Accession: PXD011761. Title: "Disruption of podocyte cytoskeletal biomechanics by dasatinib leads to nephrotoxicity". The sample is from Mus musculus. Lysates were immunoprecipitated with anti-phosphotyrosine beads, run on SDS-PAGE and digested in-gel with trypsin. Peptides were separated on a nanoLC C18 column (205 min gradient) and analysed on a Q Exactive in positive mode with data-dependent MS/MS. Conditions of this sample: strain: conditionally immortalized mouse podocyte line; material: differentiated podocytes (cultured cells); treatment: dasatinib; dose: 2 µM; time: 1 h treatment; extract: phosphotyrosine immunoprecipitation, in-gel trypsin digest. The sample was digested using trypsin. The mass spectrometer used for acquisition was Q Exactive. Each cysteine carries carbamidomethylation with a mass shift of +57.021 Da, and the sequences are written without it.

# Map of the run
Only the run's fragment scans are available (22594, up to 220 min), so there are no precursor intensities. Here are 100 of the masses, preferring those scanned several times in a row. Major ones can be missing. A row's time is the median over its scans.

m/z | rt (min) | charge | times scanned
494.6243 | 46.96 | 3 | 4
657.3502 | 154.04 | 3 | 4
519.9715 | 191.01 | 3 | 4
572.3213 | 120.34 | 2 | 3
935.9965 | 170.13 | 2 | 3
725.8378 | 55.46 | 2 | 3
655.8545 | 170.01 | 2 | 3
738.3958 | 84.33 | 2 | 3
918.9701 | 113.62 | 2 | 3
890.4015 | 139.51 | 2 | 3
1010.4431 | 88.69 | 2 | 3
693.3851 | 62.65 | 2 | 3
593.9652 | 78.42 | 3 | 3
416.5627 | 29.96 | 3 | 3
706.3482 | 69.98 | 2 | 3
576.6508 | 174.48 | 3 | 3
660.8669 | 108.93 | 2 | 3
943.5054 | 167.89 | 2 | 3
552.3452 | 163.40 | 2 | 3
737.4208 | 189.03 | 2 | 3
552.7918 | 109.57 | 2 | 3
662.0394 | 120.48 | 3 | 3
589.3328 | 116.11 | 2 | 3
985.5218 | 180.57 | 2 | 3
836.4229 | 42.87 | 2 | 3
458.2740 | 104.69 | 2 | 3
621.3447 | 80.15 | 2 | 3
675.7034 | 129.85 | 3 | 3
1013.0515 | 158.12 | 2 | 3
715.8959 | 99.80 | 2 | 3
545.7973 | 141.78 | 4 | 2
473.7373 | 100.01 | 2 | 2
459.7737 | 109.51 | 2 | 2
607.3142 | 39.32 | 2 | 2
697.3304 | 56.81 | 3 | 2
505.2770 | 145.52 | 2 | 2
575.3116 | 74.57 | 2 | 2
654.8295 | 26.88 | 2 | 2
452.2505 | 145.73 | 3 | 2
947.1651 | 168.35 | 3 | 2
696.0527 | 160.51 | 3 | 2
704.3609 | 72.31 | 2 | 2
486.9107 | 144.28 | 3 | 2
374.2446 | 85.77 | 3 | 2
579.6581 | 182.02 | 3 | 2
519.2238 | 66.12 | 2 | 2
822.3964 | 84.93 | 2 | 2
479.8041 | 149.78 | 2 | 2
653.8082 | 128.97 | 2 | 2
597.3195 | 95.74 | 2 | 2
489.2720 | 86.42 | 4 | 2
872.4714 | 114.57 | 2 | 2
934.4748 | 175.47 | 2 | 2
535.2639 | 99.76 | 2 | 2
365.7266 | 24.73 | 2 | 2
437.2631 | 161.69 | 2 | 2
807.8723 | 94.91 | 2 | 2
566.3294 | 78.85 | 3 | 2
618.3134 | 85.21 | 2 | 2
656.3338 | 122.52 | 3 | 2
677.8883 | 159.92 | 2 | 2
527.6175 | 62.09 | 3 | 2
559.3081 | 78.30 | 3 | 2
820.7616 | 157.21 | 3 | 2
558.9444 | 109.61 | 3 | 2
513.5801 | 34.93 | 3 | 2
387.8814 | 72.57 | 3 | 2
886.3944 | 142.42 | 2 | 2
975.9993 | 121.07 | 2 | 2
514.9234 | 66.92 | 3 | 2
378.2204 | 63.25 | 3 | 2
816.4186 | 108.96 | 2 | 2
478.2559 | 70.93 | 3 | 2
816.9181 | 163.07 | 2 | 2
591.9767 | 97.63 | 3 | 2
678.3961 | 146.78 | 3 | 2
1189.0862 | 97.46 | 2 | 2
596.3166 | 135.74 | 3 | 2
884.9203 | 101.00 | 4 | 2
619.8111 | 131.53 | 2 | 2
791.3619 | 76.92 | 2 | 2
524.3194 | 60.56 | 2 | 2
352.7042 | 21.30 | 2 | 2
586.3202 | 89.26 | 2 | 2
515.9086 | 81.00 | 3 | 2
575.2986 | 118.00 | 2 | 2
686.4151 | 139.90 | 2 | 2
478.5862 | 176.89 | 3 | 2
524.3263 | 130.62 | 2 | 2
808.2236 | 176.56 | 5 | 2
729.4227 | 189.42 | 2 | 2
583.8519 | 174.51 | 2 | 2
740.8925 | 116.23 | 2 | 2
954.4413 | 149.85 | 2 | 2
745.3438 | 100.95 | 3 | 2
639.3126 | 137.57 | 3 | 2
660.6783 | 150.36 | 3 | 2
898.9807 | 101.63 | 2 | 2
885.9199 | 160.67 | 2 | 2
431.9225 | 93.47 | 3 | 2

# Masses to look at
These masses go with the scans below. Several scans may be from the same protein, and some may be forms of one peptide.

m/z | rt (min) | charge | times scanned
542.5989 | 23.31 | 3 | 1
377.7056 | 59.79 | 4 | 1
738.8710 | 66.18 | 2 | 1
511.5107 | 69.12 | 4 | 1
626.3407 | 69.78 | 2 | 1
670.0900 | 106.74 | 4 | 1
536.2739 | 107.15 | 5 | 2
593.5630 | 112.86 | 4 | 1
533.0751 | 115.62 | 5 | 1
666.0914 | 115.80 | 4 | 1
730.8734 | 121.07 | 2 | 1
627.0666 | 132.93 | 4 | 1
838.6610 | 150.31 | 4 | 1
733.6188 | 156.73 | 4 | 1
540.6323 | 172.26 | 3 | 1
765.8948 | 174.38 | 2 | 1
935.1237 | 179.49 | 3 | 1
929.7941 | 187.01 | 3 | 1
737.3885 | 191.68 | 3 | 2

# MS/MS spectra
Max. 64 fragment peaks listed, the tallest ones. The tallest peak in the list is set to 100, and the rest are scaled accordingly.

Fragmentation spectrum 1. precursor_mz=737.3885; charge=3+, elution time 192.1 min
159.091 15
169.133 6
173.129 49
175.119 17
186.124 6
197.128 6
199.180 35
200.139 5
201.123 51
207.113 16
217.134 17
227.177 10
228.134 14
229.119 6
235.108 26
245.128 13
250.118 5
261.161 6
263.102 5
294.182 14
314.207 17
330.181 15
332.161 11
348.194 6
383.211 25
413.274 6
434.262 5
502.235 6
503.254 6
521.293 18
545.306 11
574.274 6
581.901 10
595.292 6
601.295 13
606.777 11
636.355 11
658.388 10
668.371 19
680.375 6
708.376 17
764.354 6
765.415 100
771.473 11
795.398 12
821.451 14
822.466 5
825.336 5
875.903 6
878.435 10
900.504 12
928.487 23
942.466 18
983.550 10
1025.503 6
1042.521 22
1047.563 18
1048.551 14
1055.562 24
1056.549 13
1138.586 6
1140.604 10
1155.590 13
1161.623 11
Peak assignments: y4 (434.26), y5 +S (521.29), y6 +F (668.37), y7 +P (765.42), y7++ (383.21), y8 +Y (928.49), y9 +N (1042.52), y10 +L (1155.59), y12++ +FL (708.38), b2 +FS (235.11), b3 +I (348.19), b6 +FGK (680.38), b7 +D (795.40), b8 +F (942.47), b9 +L (1055.56), y9-NH3 (1025.50), y10-NH3 (1138.59), b3-H2O (330.18), a2 (207.11), int SI-CO (173.13), int GK (186.12), int LL-CO (199.18), int LN-CO (200.14), int SI (201.12), int PF-CO (217.13), int LL (227.18), int LN (228.13), int PF (245.13), int IF (261.16), int DF (263.10), int PFS (332.16)
Peptide call: FSIFGKDFLLNYPFSTSVK - 99%
From: Serine protease 23 (Prss23, Q9D6X6)

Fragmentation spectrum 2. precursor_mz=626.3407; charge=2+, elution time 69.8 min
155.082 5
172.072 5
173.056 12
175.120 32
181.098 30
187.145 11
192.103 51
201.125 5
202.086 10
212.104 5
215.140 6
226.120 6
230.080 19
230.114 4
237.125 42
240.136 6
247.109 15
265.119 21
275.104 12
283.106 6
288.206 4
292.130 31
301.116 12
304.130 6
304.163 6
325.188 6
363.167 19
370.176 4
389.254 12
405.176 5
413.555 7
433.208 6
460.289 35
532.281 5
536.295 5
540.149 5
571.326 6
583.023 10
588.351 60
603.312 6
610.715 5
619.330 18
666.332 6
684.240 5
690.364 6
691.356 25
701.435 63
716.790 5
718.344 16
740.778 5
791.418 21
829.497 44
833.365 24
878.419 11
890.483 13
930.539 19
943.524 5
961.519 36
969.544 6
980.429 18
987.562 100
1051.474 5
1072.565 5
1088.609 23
Peak assignments: y1 +R (175.12), y2 +I (288.21), y3 +T (389.25), y4 +A (460.29), y5 +Q (588.35), y6 +L (701.44), y7 +Q (829.50), y8 +T (930.54), y9 +G (987.56), y10 +T (1088.61), b2 +YT (265.12), y5-NH3 (571.33), y9-H2O (969.54), y10-NH3++ (536.30), b2-H2O (247.11), b3-H2O (304.13), b4-H2O (405.18), a2 (237.13), int TI-CO (187.15), int TQ-H2O (212.10), int TI (215.14), int TQ (230.11)
Peptide call: YTGTQLQATIR - 99%
From: Tyrosine-protein phosphatase non-receptor type 13 (Ptpn13, Q64512)

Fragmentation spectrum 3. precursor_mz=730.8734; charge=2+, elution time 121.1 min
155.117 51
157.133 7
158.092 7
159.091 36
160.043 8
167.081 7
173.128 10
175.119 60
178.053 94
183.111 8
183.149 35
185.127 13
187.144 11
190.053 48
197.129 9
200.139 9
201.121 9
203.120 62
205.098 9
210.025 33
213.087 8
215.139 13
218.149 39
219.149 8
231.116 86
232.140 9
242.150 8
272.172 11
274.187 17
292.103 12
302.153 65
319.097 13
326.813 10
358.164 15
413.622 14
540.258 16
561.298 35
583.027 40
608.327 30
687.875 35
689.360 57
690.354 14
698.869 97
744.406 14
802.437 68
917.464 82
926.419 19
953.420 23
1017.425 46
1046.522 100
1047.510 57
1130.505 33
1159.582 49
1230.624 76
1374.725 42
Peak assignments: y1 +R (175.12), y2 +V (274.19), y5 +TGE (561.30), y6 +Q (689.36), y7 +I (802.44), y8 +D (917.46), y9 +E (1046.52), y10 +L (1159.58), y11 +A (1230.62), b2 +VM (231.12), b3 +A (302.15), y1-NH3 (158.09), a2 (203.12), int AL-CO (157.13), int AL (185.13), int IQ (242.15)
Peptide call: VMALEDIQTGEVR - 99%
From: Tyrosine-protein phosphatase non-receptor type 13 (Ptpn13, Q64512)

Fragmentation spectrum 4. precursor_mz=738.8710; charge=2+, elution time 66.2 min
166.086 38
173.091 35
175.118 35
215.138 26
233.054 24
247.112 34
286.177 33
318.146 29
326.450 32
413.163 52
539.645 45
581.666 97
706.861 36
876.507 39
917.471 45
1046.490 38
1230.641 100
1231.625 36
Compared with scan 3, this peptide measures about 16.00 Da heavier. Recurring here: that scan's y1, y8 and y11. Moved by the same mass: that scan's b2 to 247.11, b3 to 318.15.
Peak assignments: y1 +R (175.12), y8 (917.47), y9 +E (1046.49), y11 +AL (1230.64), b2 +VM[+15.9949] (247.11), b3 +A (318.15)
Peptide call: VM[+15.9949]ALEDIQTGEVR - 90%
From: Tyrosine-protein phosphatase non-receptor type 13 (Ptpn13, Q64512)

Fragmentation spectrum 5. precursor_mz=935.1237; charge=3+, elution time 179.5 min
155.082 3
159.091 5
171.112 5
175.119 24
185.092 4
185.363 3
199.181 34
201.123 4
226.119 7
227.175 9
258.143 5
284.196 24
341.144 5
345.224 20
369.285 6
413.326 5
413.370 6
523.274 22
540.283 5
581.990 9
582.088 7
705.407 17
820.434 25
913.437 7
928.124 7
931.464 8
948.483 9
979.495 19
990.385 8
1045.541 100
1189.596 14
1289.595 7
Peak assignments: y1 +R (175.12), y3 +AV (345.22), y6 +FNV (705.41), y7 +D (820.43), y8 +Q (948.48), y9 +P (1045.54), y9++ (523.27), y11 +GS (1189.60), b2 +II (227.18), b3 +G (284.20), y8-NH3 (931.46), a2 (199.18), int IG (171.11), int SP (185.09), int PQ (226.12), int PQD (341.14), Imm-W (159.09)
Peptide call: IIGIFSGHQWVDM[+15.9949]NGSPQDFNVAVR - 90%
From: Serine protease 23 (Prss23, Q9D6X6)

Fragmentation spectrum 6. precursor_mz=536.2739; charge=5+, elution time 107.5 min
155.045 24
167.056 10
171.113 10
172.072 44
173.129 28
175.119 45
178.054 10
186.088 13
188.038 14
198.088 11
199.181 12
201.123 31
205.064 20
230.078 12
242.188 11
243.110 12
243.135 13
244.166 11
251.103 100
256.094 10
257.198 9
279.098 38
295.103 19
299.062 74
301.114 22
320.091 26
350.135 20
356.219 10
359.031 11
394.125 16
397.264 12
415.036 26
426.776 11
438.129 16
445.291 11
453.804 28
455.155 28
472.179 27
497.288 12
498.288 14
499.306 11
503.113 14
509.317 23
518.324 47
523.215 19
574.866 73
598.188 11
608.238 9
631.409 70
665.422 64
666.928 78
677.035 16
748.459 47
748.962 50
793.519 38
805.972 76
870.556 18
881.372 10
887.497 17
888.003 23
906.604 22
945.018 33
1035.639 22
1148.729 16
Peak assignments: y1 +R (175.12), y5 (665.42), y6 +K (793.52), y6++ (397.26), y7 +L (906.60), y7++ (453.80), y8 +E (1035.64), y8++ (518.32), y9 +L (1148.73), y9++ (574.87), y10++ +L (631.41), y11++ +A (666.93), y12++ +Y (748.46), y12+++ (499.31), y13++ +D (805.97), y14++ +Y (887.50), y15++ +D (945.02), b2 +GN (172.07), b3 +A (243.11), b5 +ND (472.18), y7-NH3++ (445.29), y8-H2O++ (509.32), b2-NH3 (155.05), b5-NH3 (455.16), int IG (171.11), int NA (186.09), int GM[+15.9949] (205.06), int ND (230.08), int LK (242.19), int LE (243.14), int DY-CO (251.10), int KK (257.20), int DY (279.10), int AND (301.11), int GM[+15.9949]D (320.09), int DYA (350.14), int LLE (356.22), int DYD (394.13), y12++ 13C (748.96), y14++ 13C (888.00)
Peptide call: GNANDIGM[+15.9949]DYDYALLELKKPHKR - 99%
From: Serine protease 23 (Prss23, Q9D6X6)

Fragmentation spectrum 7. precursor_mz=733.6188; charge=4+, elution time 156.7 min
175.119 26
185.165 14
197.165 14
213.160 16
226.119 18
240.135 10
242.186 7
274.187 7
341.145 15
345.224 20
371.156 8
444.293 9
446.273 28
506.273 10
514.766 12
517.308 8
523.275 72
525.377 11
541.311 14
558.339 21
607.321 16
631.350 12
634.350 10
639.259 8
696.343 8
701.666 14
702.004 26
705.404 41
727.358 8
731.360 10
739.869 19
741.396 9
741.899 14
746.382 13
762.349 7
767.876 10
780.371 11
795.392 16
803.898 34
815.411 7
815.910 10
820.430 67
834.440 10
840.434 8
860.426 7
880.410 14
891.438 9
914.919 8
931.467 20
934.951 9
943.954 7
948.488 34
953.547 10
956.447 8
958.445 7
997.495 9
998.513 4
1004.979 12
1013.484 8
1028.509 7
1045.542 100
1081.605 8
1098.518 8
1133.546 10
Relative to scan 5, the neutral mass is about 128.10 Da heavier. Shared peaks include that scan's y1, y3, y6, y7, y8, y9 and y9++.
Peak assignments: y1 +R (175.12), y2 +V (274.19), y3 +A (345.22), y4 +V (444.29), y5 +N (558.34), y6 +F (705.40), y7 +D (820.43), y8 +Q (948.49), y9 +P (1045.54), y9++ (523.28), b2 +KI (242.19), b5 +IGI (525.38), b9 (953.55), b10 +Q (1081.61), b10++ (541.31), b11++ +W (634.35), b13++ +VD (741.40), y8-NH3 (931.47), y9-NH3 (1028.51), y9-NH3++ (514.77), b16-H2O++ (891.44), b17-H2O++ (934.95), int PQ (226.12), int PQD (341.15), b13++ 13C (741.90)
Peptide call: KIIGIFSGHQWVDM[+15.9949]NGSPQDFNVAVR - 99%
From: Serine protease 23 (Prss23, Q9D6X6)

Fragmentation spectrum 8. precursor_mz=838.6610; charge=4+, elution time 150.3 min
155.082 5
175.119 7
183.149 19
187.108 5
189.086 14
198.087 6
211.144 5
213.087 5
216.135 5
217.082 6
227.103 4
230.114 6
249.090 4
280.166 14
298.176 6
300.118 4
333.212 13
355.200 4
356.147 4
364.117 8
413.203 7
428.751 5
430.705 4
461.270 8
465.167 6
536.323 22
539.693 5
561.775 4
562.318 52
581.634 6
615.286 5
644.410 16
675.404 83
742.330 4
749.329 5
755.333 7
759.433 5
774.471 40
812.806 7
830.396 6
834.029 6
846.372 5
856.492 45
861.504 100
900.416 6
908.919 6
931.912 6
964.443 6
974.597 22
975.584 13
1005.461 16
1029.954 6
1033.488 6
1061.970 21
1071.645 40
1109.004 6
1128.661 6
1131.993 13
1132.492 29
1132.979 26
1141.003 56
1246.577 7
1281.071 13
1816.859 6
Peak assignments: y3 +SVK (333.21), y4 +Q (461.27), y5 +T (562.32), y6 +L (675.40), y7 +V (774.47), y8 +S (861.50), y9 +L (974.60), y10 +P (1071.65), y10++ (536.32), y11 +G (1128.66), b2 +SE (217.08), b3 +M[+15.9949] (364.12), b4 +T (465.17), b17++ (1061.97), b19++ +TG (1141.00), b25+++ (964.44), b3-CH4SO (300.12), b19-H2O++ (1131.99), b19-NH3++ (1132.49), b22-NH3++ (1281.07), a2 (189.09), int GP (155.08), int PL-CO (183.15), int SV (187.11), int PL (211.14), int PE (227.10), int TQ (230.11), int M[+15.9949]T (249.09), int PLS-H2O (280.17), int PLS (298.18), int GPLS (355.20), int PEE (356.15)
Peptide call: SEM[+15.9949]TPEELQKREEEEFNTGPLSVLTQSVK - 90%
From: Small nuclear ribonucleoprotein Sm D2 (Snrpd2, P62317)

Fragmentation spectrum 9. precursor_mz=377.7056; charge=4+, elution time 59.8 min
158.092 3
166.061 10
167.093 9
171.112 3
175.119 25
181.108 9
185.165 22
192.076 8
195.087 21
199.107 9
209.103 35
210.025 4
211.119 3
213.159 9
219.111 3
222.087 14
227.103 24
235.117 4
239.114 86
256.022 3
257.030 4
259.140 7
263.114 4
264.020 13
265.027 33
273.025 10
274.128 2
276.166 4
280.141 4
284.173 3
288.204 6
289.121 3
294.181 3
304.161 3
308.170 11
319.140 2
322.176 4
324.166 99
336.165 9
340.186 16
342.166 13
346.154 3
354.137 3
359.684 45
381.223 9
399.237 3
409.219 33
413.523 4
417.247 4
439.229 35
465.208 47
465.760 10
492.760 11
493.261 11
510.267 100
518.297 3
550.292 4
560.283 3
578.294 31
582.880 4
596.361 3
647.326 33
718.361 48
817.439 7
Peak assignments: y1 +R (175.12), y2 +T (276.17), y3 +Y (439.23), y4 +A (510.27), y5 +H (647.33), y5++ (324.17), y6 +A (718.36), y6++ (359.68), y7++ +V (409.22), y8++ +L (465.76), b2 +TH (239.11), b3 +P (336.17), b4 +E (465.21), b5 +L (578.29), y1-NH3 (158.09), y2-NH3 (259.14), b5-H2O (560.28), a2 (211.12), a3 (308.17), int VA (171.11), int AH-CO (181.11), int LV-CO (185.17), int PE-CO (199.11), int AH (209.10), int LV (213.16), int PE (227.10), int HP (235.12), int AHA (280.14), int PEL-H2O (322.18), int PEL (340.19)
Peptide call: THPELLVAHAYTR - 99%
From: Heme oxygenase 1 (Hmox1, P14901)

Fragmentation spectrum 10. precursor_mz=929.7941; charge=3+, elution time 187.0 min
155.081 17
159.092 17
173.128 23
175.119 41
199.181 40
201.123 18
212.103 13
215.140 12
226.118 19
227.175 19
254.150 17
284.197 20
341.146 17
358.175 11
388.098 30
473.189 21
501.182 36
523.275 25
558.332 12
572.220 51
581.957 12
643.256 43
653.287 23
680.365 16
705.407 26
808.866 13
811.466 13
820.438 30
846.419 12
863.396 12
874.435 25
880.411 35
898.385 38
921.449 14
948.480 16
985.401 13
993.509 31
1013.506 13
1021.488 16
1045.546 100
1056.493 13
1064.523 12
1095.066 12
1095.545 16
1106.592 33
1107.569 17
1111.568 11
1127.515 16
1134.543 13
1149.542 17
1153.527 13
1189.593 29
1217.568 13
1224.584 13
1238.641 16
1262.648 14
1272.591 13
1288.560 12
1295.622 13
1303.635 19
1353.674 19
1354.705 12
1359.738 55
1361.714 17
Against scan 5, the neutral mass is about 15.99 Da lighter. Shared peaks include scan 5's b3, y1, y6, y7, y8, y9, y9++ and y11.
Peak assignments: y1 +R (175.12), y5 (558.33), y6 +F (705.41), y7 +D (820.44), y8 +Q (948.48), y9 +P (1045.55), y9++ (523.28), y11 +GS (1189.59), y12 +N (1303.64), b2 +II (227.18), b3 +G (284.20), b12 (1353.67), y23-NH3++ (1272.59), b16-NH3++ (863.40), a2 (199.18), int PQD (341.15), Imm-W (159.09)
Peptide call: IIGIFSGHQWVDMNGSPQDFNVAVR - 90%
From: Serine protease 23 (Prss23, Q9D6X6)

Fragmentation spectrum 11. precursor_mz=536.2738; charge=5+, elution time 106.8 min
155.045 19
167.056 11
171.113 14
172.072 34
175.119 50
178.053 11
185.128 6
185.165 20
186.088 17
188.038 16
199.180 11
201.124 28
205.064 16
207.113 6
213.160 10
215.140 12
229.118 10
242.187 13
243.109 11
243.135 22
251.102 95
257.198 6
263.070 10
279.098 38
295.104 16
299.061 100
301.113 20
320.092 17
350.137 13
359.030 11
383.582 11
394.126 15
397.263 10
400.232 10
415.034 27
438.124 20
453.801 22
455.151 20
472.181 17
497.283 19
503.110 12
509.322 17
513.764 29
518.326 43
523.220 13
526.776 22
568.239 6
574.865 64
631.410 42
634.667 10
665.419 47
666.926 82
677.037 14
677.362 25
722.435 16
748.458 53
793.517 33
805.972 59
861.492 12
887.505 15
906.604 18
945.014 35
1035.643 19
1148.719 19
The same precursor as scan 6. The peaks in common include scan 6's y9, y9++, y10++, y11++, y12++, y13++, y14++ and y15++.
Peak assignments: y1 +R (175.12), y5 (665.42), y6 +K (793.52), y6++ (397.26), y7 +L (906.60), y7++ (453.80), y8 +E (1035.64), y8++ (518.33), y9 +L (1148.72), y9++ (574.87), y9+++ (383.58), y10++ +L (631.41), y11++ +A (666.93), y12++ +Y (748.46), y13++ +D (805.97), y14++ +Y (887.51), y15++ +D (945.01), b2 +GN (172.07), b3 +A (243.11), b5 +ND (472.18), y8-H2O++ (509.32), b2-NH3 (155.05), b5-NH3 (455.15), b6-NH3 (568.24), int IG (171.11), int AL (185.13), int NA (186.09), int DI-CO (201.12), int GM[+15.9949] (205.06), int LE-CO (215.14), int DI (229.12), int LK (242.19), int LE (243.14), int DY-CO (251.10), int KK (257.20), int M[+15.9949]D (263.07), int DY (279.10), int AND (301.11), int GM[+15.9949]D (320.09), int DYA (350.14), int DYD (394.13)
Peptide call: GNANDIGM[+15.9949]DYDYALLELKKPHKR - 99%
From: Serine protease 23 (Prss23, Q9D6X6)

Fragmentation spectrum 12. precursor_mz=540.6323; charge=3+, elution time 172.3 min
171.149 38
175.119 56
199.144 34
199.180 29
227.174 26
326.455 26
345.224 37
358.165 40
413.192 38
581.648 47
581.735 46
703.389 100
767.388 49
Peak assignments: y1 +R (175.12), y3 +GL (345.22), y6 +FQM[+15.9949] (767.39), b2 +VV (199.14), y6-CH4SO (703.39), a2 (171.15)
Peptide call: VVLLEDLAFQM[+15.9949]GLR - 90%
From: DDRGK domain-containing protein 1 (Ddrgk1, Q80WW9)

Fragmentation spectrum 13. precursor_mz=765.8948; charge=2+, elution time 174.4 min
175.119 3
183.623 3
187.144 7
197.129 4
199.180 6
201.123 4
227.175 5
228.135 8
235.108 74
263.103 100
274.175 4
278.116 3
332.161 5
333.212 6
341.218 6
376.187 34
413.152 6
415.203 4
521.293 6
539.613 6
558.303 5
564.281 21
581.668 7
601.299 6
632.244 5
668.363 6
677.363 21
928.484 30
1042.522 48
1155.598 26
Relative to scan 1, the neutral mass is about 679.37 Da lighter. The peaks in common include that scan's y5, y6, y8, y9 and y10. Moved by the same mass: scan 1's b8 to 263.10 (b2 here), b9 to 376.19 (b3 here).
Peak assignments: y3 +SVK (333.21), y5 +ST (521.29), y6 +F (668.36), y8 +YP (928.48), y9 +N (1042.52), y10 +L (1155.60), b2 +DF (263.10), b3 +L (376.19), a2 (235.11), int LL-CO (199.18), int LL (227.18), int LN (228.14), int NY (278.12), int PFS (332.16), int LLN (341.22)
Peptide call: DFLLNYPFSTSVK - 99%
From: Serine protease 23 (Prss23, Q9D6X6)

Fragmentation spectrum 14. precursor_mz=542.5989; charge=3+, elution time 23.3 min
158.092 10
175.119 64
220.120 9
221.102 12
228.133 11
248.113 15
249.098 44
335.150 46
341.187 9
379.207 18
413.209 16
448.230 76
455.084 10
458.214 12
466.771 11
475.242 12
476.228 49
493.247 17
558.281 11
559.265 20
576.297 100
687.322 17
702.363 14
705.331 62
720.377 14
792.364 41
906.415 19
Peak assignments: y1 +R (175.12), y2 +C (335.15), y3 +L (448.23), y4 +Q (576.30), y5 +E (705.33), y6 +S (792.36), y7 +N (906.42), b3 +QHL (379.21), b4 +N (493.25), b6 +LN (720.38), y1-NH3 (158.09), y4-H2O (558.28), y4-NH3 (559.27), y5-H2O (687.32), b2-H2O (248.11), b2-NH3 (249.10), b4-H2O (475.24), b4-NH3 (476.23), b6-H2O (702.36), int LN (228.13)
Peptide call: QHLNLNNSEQLCR - 99%
From: Phosphatidylserine lipase ABHD16A (Abhd16a, Q9Z1Q2)

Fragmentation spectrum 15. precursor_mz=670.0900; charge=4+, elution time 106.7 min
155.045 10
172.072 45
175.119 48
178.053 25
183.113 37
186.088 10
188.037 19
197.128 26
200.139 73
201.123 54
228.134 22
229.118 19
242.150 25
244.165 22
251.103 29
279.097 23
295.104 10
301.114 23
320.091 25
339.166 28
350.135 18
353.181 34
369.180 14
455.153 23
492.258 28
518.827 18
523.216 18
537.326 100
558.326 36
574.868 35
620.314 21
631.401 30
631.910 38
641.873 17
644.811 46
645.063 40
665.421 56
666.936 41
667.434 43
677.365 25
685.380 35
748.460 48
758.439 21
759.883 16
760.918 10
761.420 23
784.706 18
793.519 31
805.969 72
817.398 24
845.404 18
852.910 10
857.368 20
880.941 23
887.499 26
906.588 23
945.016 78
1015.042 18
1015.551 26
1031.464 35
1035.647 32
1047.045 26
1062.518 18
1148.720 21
The same neutral mass as scan 11, at another charge and at about the same time. The peaks in common include that scan's y9, y9++, y10++, y11++, y12++, y13++, y14++ and y15++.
Peak assignments: y1 +R (175.12), y4 +PHK (537.33), y5 +K (665.42), y6 +K (793.52), y7 +L (906.59), y8 +E (1035.65), y9 +L (1148.72), y9++ (574.87), y10++ +L (631.40), y11++ +A (666.94), y12++ +Y (748.46), y13++ +D (805.97), y14++ +Y (887.50), y15++ +D (945.02), y17++ +GM[+15.9949] (1047.05), b2 +GN (172.07), y17-CH4SO++ (1015.04), b2-NH3 (155.05), b5-NH3 (455.15), b19-NH3++ (1062.52), int AND (301.11), int GM[+15.9949]D (320.09), int DYA (350.14), y11++ 13C (667.43), y17-CH4SO++ 13C (1015.55)
Peptide call: GNANDIGM[+15.9949]DYDYALLELKKPHKR - 99%
From: Serine protease 23 (Prss23, Q9D6X6)

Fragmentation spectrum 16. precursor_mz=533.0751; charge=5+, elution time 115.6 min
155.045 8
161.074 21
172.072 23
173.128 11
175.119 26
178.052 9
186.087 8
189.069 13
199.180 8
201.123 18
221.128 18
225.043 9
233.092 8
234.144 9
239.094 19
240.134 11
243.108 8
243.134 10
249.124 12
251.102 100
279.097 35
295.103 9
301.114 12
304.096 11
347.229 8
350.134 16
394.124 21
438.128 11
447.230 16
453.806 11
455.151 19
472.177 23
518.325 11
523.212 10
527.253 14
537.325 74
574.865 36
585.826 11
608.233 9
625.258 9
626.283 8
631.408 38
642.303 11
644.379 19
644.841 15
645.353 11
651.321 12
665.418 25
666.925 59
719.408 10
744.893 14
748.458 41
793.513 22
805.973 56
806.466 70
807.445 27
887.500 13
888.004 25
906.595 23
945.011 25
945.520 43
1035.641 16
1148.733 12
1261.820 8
Against scan 15, this peptide measures about 15.99 Da lighter. Shared peaks include scan 15's y9, y9++, y10++, y11++, y12++, y13++, y14++ and y15++.
Peak assignments: y1 +R (175.12), y4 +PHK (537.33), y5 +K (665.42), y6 +K (793.51), y7 +L (906.60), y7++ (453.81), y8 +E (1035.64), y8++ (518.33), y9 +L (1148.73), y9++ (574.87), y10 +L (1261.82), y10++ (631.41), y11++ +A (666.93), y12++ +Y (748.46), y13++ +D (805.97), y14++ +Y (887.50), y15++ +D (945.01), b2 +GN (172.07), b3 +A (243.11), b5 +ND (472.18), b2-NH3 (155.05), b5-NH3 (455.15), b7-NH3 (625.26), int GM-CO (161.07), int NA (186.09), int GM (189.07), int LE (243.13), int DY-CO (251.10), int DY (279.10), int AND (301.11), int GMD (304.10), int DYA (350.13), int DYD (394.12), y14++ 13C (888.00), y15++ 13C (945.52)
Peptide call: GNANDIGMDYDYALLELKKPHKR - 99%
From: Serine protease 23 (Prss23, Q9D6X6)

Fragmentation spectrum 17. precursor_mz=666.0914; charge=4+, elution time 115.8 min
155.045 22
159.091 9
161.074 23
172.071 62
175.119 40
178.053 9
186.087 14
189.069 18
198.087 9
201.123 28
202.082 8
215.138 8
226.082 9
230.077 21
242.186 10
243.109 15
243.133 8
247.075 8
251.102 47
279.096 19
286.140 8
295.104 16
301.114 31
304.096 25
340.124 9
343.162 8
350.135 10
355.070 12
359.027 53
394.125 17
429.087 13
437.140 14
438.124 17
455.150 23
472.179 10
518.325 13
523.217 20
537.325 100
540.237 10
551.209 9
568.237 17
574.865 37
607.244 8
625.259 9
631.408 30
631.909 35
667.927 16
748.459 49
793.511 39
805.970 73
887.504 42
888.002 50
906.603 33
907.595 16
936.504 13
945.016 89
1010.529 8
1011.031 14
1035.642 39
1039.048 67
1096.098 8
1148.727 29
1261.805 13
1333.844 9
The same neutral mass as scan 16, in a different charge state and at about the same time. The peaks in common include scan 16's y9, y9++, y10, y10++, y12++, y13++, y14++ and y15++.
Peak assignments: y1 +R (175.12), y4 +PHK (537.33), y6 +KK (793.51), y7 +L (906.60), y8 +E (1035.64), y8++ (518.33), y9 +L (1148.73), y9++ (574.87), y10 +L (1261.81), y10++ (631.41), y12++ +YA (748.46), y13++ +D (805.97), y14++ +Y (887.50), y15++ +D (945.02), y16++ +M (1010.53), y17++ +G (1039.05), b2 +GN (172.07), b3 +A (243.11), b5 +ND (472.18), y15-NH3++ (936.50), b2-NH3 (155.05), b3-NH3 (226.08), b4-NH3 (340.12), b5-NH3 (455.15), b6-NH3 (568.24), b7-NH3 (625.26), int GM-CO (161.07), int NA (186.09), int GM (189.07), int ND-CO (202.08), int LE-CO (215.14), int ND (230.08), int LK (242.19), int LE (243.13), int MD (247.08), int DY-CO (251.10), int DY (279.10), int DIG (286.14), int AND (301.11), int GMD (304.10), int NDI (343.16), int DYA (350.14), int DYD (394.13), y10++ 13C (631.91), y14++ 13C (888.00), y16++ 13C (1011.03)
Peptide call: GNANDIGMDYDYALLELKKPHKR - 99%
From: Serine protease 23 (Prss23, Q9D6X6)

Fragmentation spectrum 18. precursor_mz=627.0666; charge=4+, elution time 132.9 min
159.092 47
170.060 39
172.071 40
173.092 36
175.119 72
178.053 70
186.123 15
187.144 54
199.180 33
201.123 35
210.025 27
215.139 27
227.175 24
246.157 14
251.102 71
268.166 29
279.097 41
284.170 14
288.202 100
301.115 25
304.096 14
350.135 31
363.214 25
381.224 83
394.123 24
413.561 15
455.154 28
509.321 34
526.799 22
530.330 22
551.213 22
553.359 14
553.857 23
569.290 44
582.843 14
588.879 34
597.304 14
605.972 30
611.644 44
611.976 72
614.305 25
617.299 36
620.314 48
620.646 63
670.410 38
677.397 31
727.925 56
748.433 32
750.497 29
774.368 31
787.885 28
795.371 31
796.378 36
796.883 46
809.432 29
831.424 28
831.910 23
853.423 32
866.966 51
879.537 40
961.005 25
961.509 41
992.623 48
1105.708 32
Relative to scan 17, this peptide measures about 156.10 Da lighter. The peaks in common include that scan's b2. Shifted by that mass: scan 17's y4 to 381.22 (y3 here), y7 to 750.50 (y6 here), y8 to 879.54 (y7 here), y9 to 992.62 (y8 here), y10 to 1105.71 (y9 here).
Peak assignments: y2 +HK (284.17), y3 +P (381.22), y4 +K (509.32), y6 +LK (750.50), y7 +E (879.54), y8 +L (992.62), y9 +L (1105.71), y9++ (553.36), y10++ +A (588.88), y11++ +Y (670.41), y12++ +D (727.93), y14++ +DY (866.97), y16++ +GM (961.01), b2 +GN (172.07), y3-H2O (363.21), b5-NH3 (455.15), int AND (301.12), int GMD (304.10), int DYA (350.14), int DYD (394.12), y16++ 13C (961.51)
Peptide call: GNANDIGMDYDYALLELKKPHK - 99%
From: Serine protease 23 (Prss23, Q9D6X6)

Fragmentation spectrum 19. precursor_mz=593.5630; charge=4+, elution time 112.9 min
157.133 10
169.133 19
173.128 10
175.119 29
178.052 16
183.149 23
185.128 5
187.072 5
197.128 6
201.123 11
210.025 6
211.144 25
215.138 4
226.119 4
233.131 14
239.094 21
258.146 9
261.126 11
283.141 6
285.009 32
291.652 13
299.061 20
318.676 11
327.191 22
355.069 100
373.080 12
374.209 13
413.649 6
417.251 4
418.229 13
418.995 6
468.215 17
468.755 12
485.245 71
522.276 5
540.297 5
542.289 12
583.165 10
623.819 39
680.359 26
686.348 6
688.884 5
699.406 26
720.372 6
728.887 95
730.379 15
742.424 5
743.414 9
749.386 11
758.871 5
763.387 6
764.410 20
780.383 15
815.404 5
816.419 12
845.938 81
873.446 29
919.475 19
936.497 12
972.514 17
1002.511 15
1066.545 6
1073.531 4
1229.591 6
Peak assignments: y1 +R (175.12), y7 (936.50), y7++ (468.76), y8++ +F (542.29), y9++ +Y (623.82), y10++ +L (680.36), y11++ +P (728.89), y12++ +A (764.41), y13++ +Y (845.94), b4 (485.25), b5++ +P (291.65), y7-NH3 (919.48), y8-NH3 (1066.55), y9-NH3 (1229.59), y11-NH3++ (720.37), b2-NH3 (226.12), b4-NH3 (468.22), b5-NH3++ (283.14), int PV-CO (169.13), int PL-CO (183.15), int PV (197.13), int PL (211.14), int PLY (374.21)
Peptide call: NKQNPVYAPLYFPEELHRR - 99%
From: Heme oxygenase 1 (Hmox1, P14901)

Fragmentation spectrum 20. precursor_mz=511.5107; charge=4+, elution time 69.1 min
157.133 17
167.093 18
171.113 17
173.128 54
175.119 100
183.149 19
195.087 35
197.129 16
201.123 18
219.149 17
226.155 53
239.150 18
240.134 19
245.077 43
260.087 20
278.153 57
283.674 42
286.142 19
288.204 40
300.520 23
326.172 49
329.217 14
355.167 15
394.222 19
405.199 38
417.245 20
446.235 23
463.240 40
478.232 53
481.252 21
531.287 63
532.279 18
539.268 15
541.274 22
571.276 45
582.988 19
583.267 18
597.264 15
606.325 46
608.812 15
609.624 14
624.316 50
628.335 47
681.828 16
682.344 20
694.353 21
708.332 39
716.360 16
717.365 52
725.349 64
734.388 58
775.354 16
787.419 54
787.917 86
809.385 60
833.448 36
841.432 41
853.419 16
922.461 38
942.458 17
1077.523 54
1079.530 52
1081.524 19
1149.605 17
Peak assignments: y2 +MK (278.15), y4 +AE (478.23), y5 +K (606.33), y6 +Q (734.39), y7 +V (833.45), y9 +DE (1077.52), y9++ (539.27), y11++ +GL (624.32), y12++ +D (681.83), y13++ +S (725.35), y17++ (922.46), b4 (394.22), b5 +S (481.25), b9 (853.42), b11 +LD (1081.52), b11++ (541.27), y6-NH3 (717.37), b3-H2O (239.15), b3-NH3 (240.13), b5-H2O (463.24), b12-NH3++ (597.26), int SDG (260.09), int DGL (286.14)
Peptide call: AKGHSLSDGLDEVQKAEMK - 99%
From: Metaxin-2 (Mtx2, O88441)

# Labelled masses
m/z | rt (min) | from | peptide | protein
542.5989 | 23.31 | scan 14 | QHLNLNNSEQLCR | Abhd16a
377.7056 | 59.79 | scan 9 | THPELLVAHAYTR | Hmox1
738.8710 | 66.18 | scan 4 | VM[+15.9949]ALEDIQTGEVR | Ptpn13
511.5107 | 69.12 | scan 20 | AKGHSLSDGLDEVQKAEMK | Mtx2
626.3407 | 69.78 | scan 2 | YTGTQLQATIR | Ptpn13
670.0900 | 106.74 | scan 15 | GNANDIGM[+15.9949]DYDYALLELKKPHKR | Prss23
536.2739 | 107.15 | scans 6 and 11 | GNANDIGM[+15.9949]DYDYALLELKKPHKR | Prss23
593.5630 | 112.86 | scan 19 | NKQNPVYAPLYFPEELHRR | Hmox1
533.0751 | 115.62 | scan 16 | GNANDIGMDYDYALLELKKPHKR | Prss23
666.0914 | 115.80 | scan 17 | GNANDIGMDYDYALLELKKPHKR | Prss23
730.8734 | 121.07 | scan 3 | VMALEDIQTGEVR | Ptpn13
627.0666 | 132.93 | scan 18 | GNANDIGMDYDYALLELKKPHK | Prss23
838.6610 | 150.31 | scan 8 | SEM[+15.9949]TPEELQKREEEEFNTGPLSVLTQSVK | Snrpd2
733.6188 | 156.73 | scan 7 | KIIGIFSGHQWVDM[+15.9949]NGSPQDFNVAVR | Prss23
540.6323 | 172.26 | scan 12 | VVLLEDLAFQM[+15.9949]GLR | Ddrgk1
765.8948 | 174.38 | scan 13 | DFLLNYPFSTSVK | Prss23
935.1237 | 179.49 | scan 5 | IIGIFSGHQWVDM[+15.9949]NGSPQDFNVAVR | Prss23
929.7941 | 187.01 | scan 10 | IIGIFSGHQWVDMNGSPQDFNVAVR | Prss23
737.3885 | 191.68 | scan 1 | FSIFGKDFLLNYPFSTSVK | Prss23

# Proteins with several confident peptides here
- Scans 1, 5, 6, 7, 10, 11, 13, 15, 16, 17 and 18: 6 peptides of Serine protease 23 (Prss23, Q9D6X6). These scans cover residues 136-154, 235-257 and 334-359 of its 382 residues.
- Scans 2, 3 and 4: 2 peptides of Tyrosine-protein phosphatase non-receptor type 13 (Ptpn13, Q64512). These scans cover residues 2159-2169 and 2321-2333 of its 2453 residues.
- Scans 9 and 19: 2 peptides of Heme oxygenase 1 (Hmox1, P14901). These scans cover residues 68-86 and 124-136 of its 289 residues.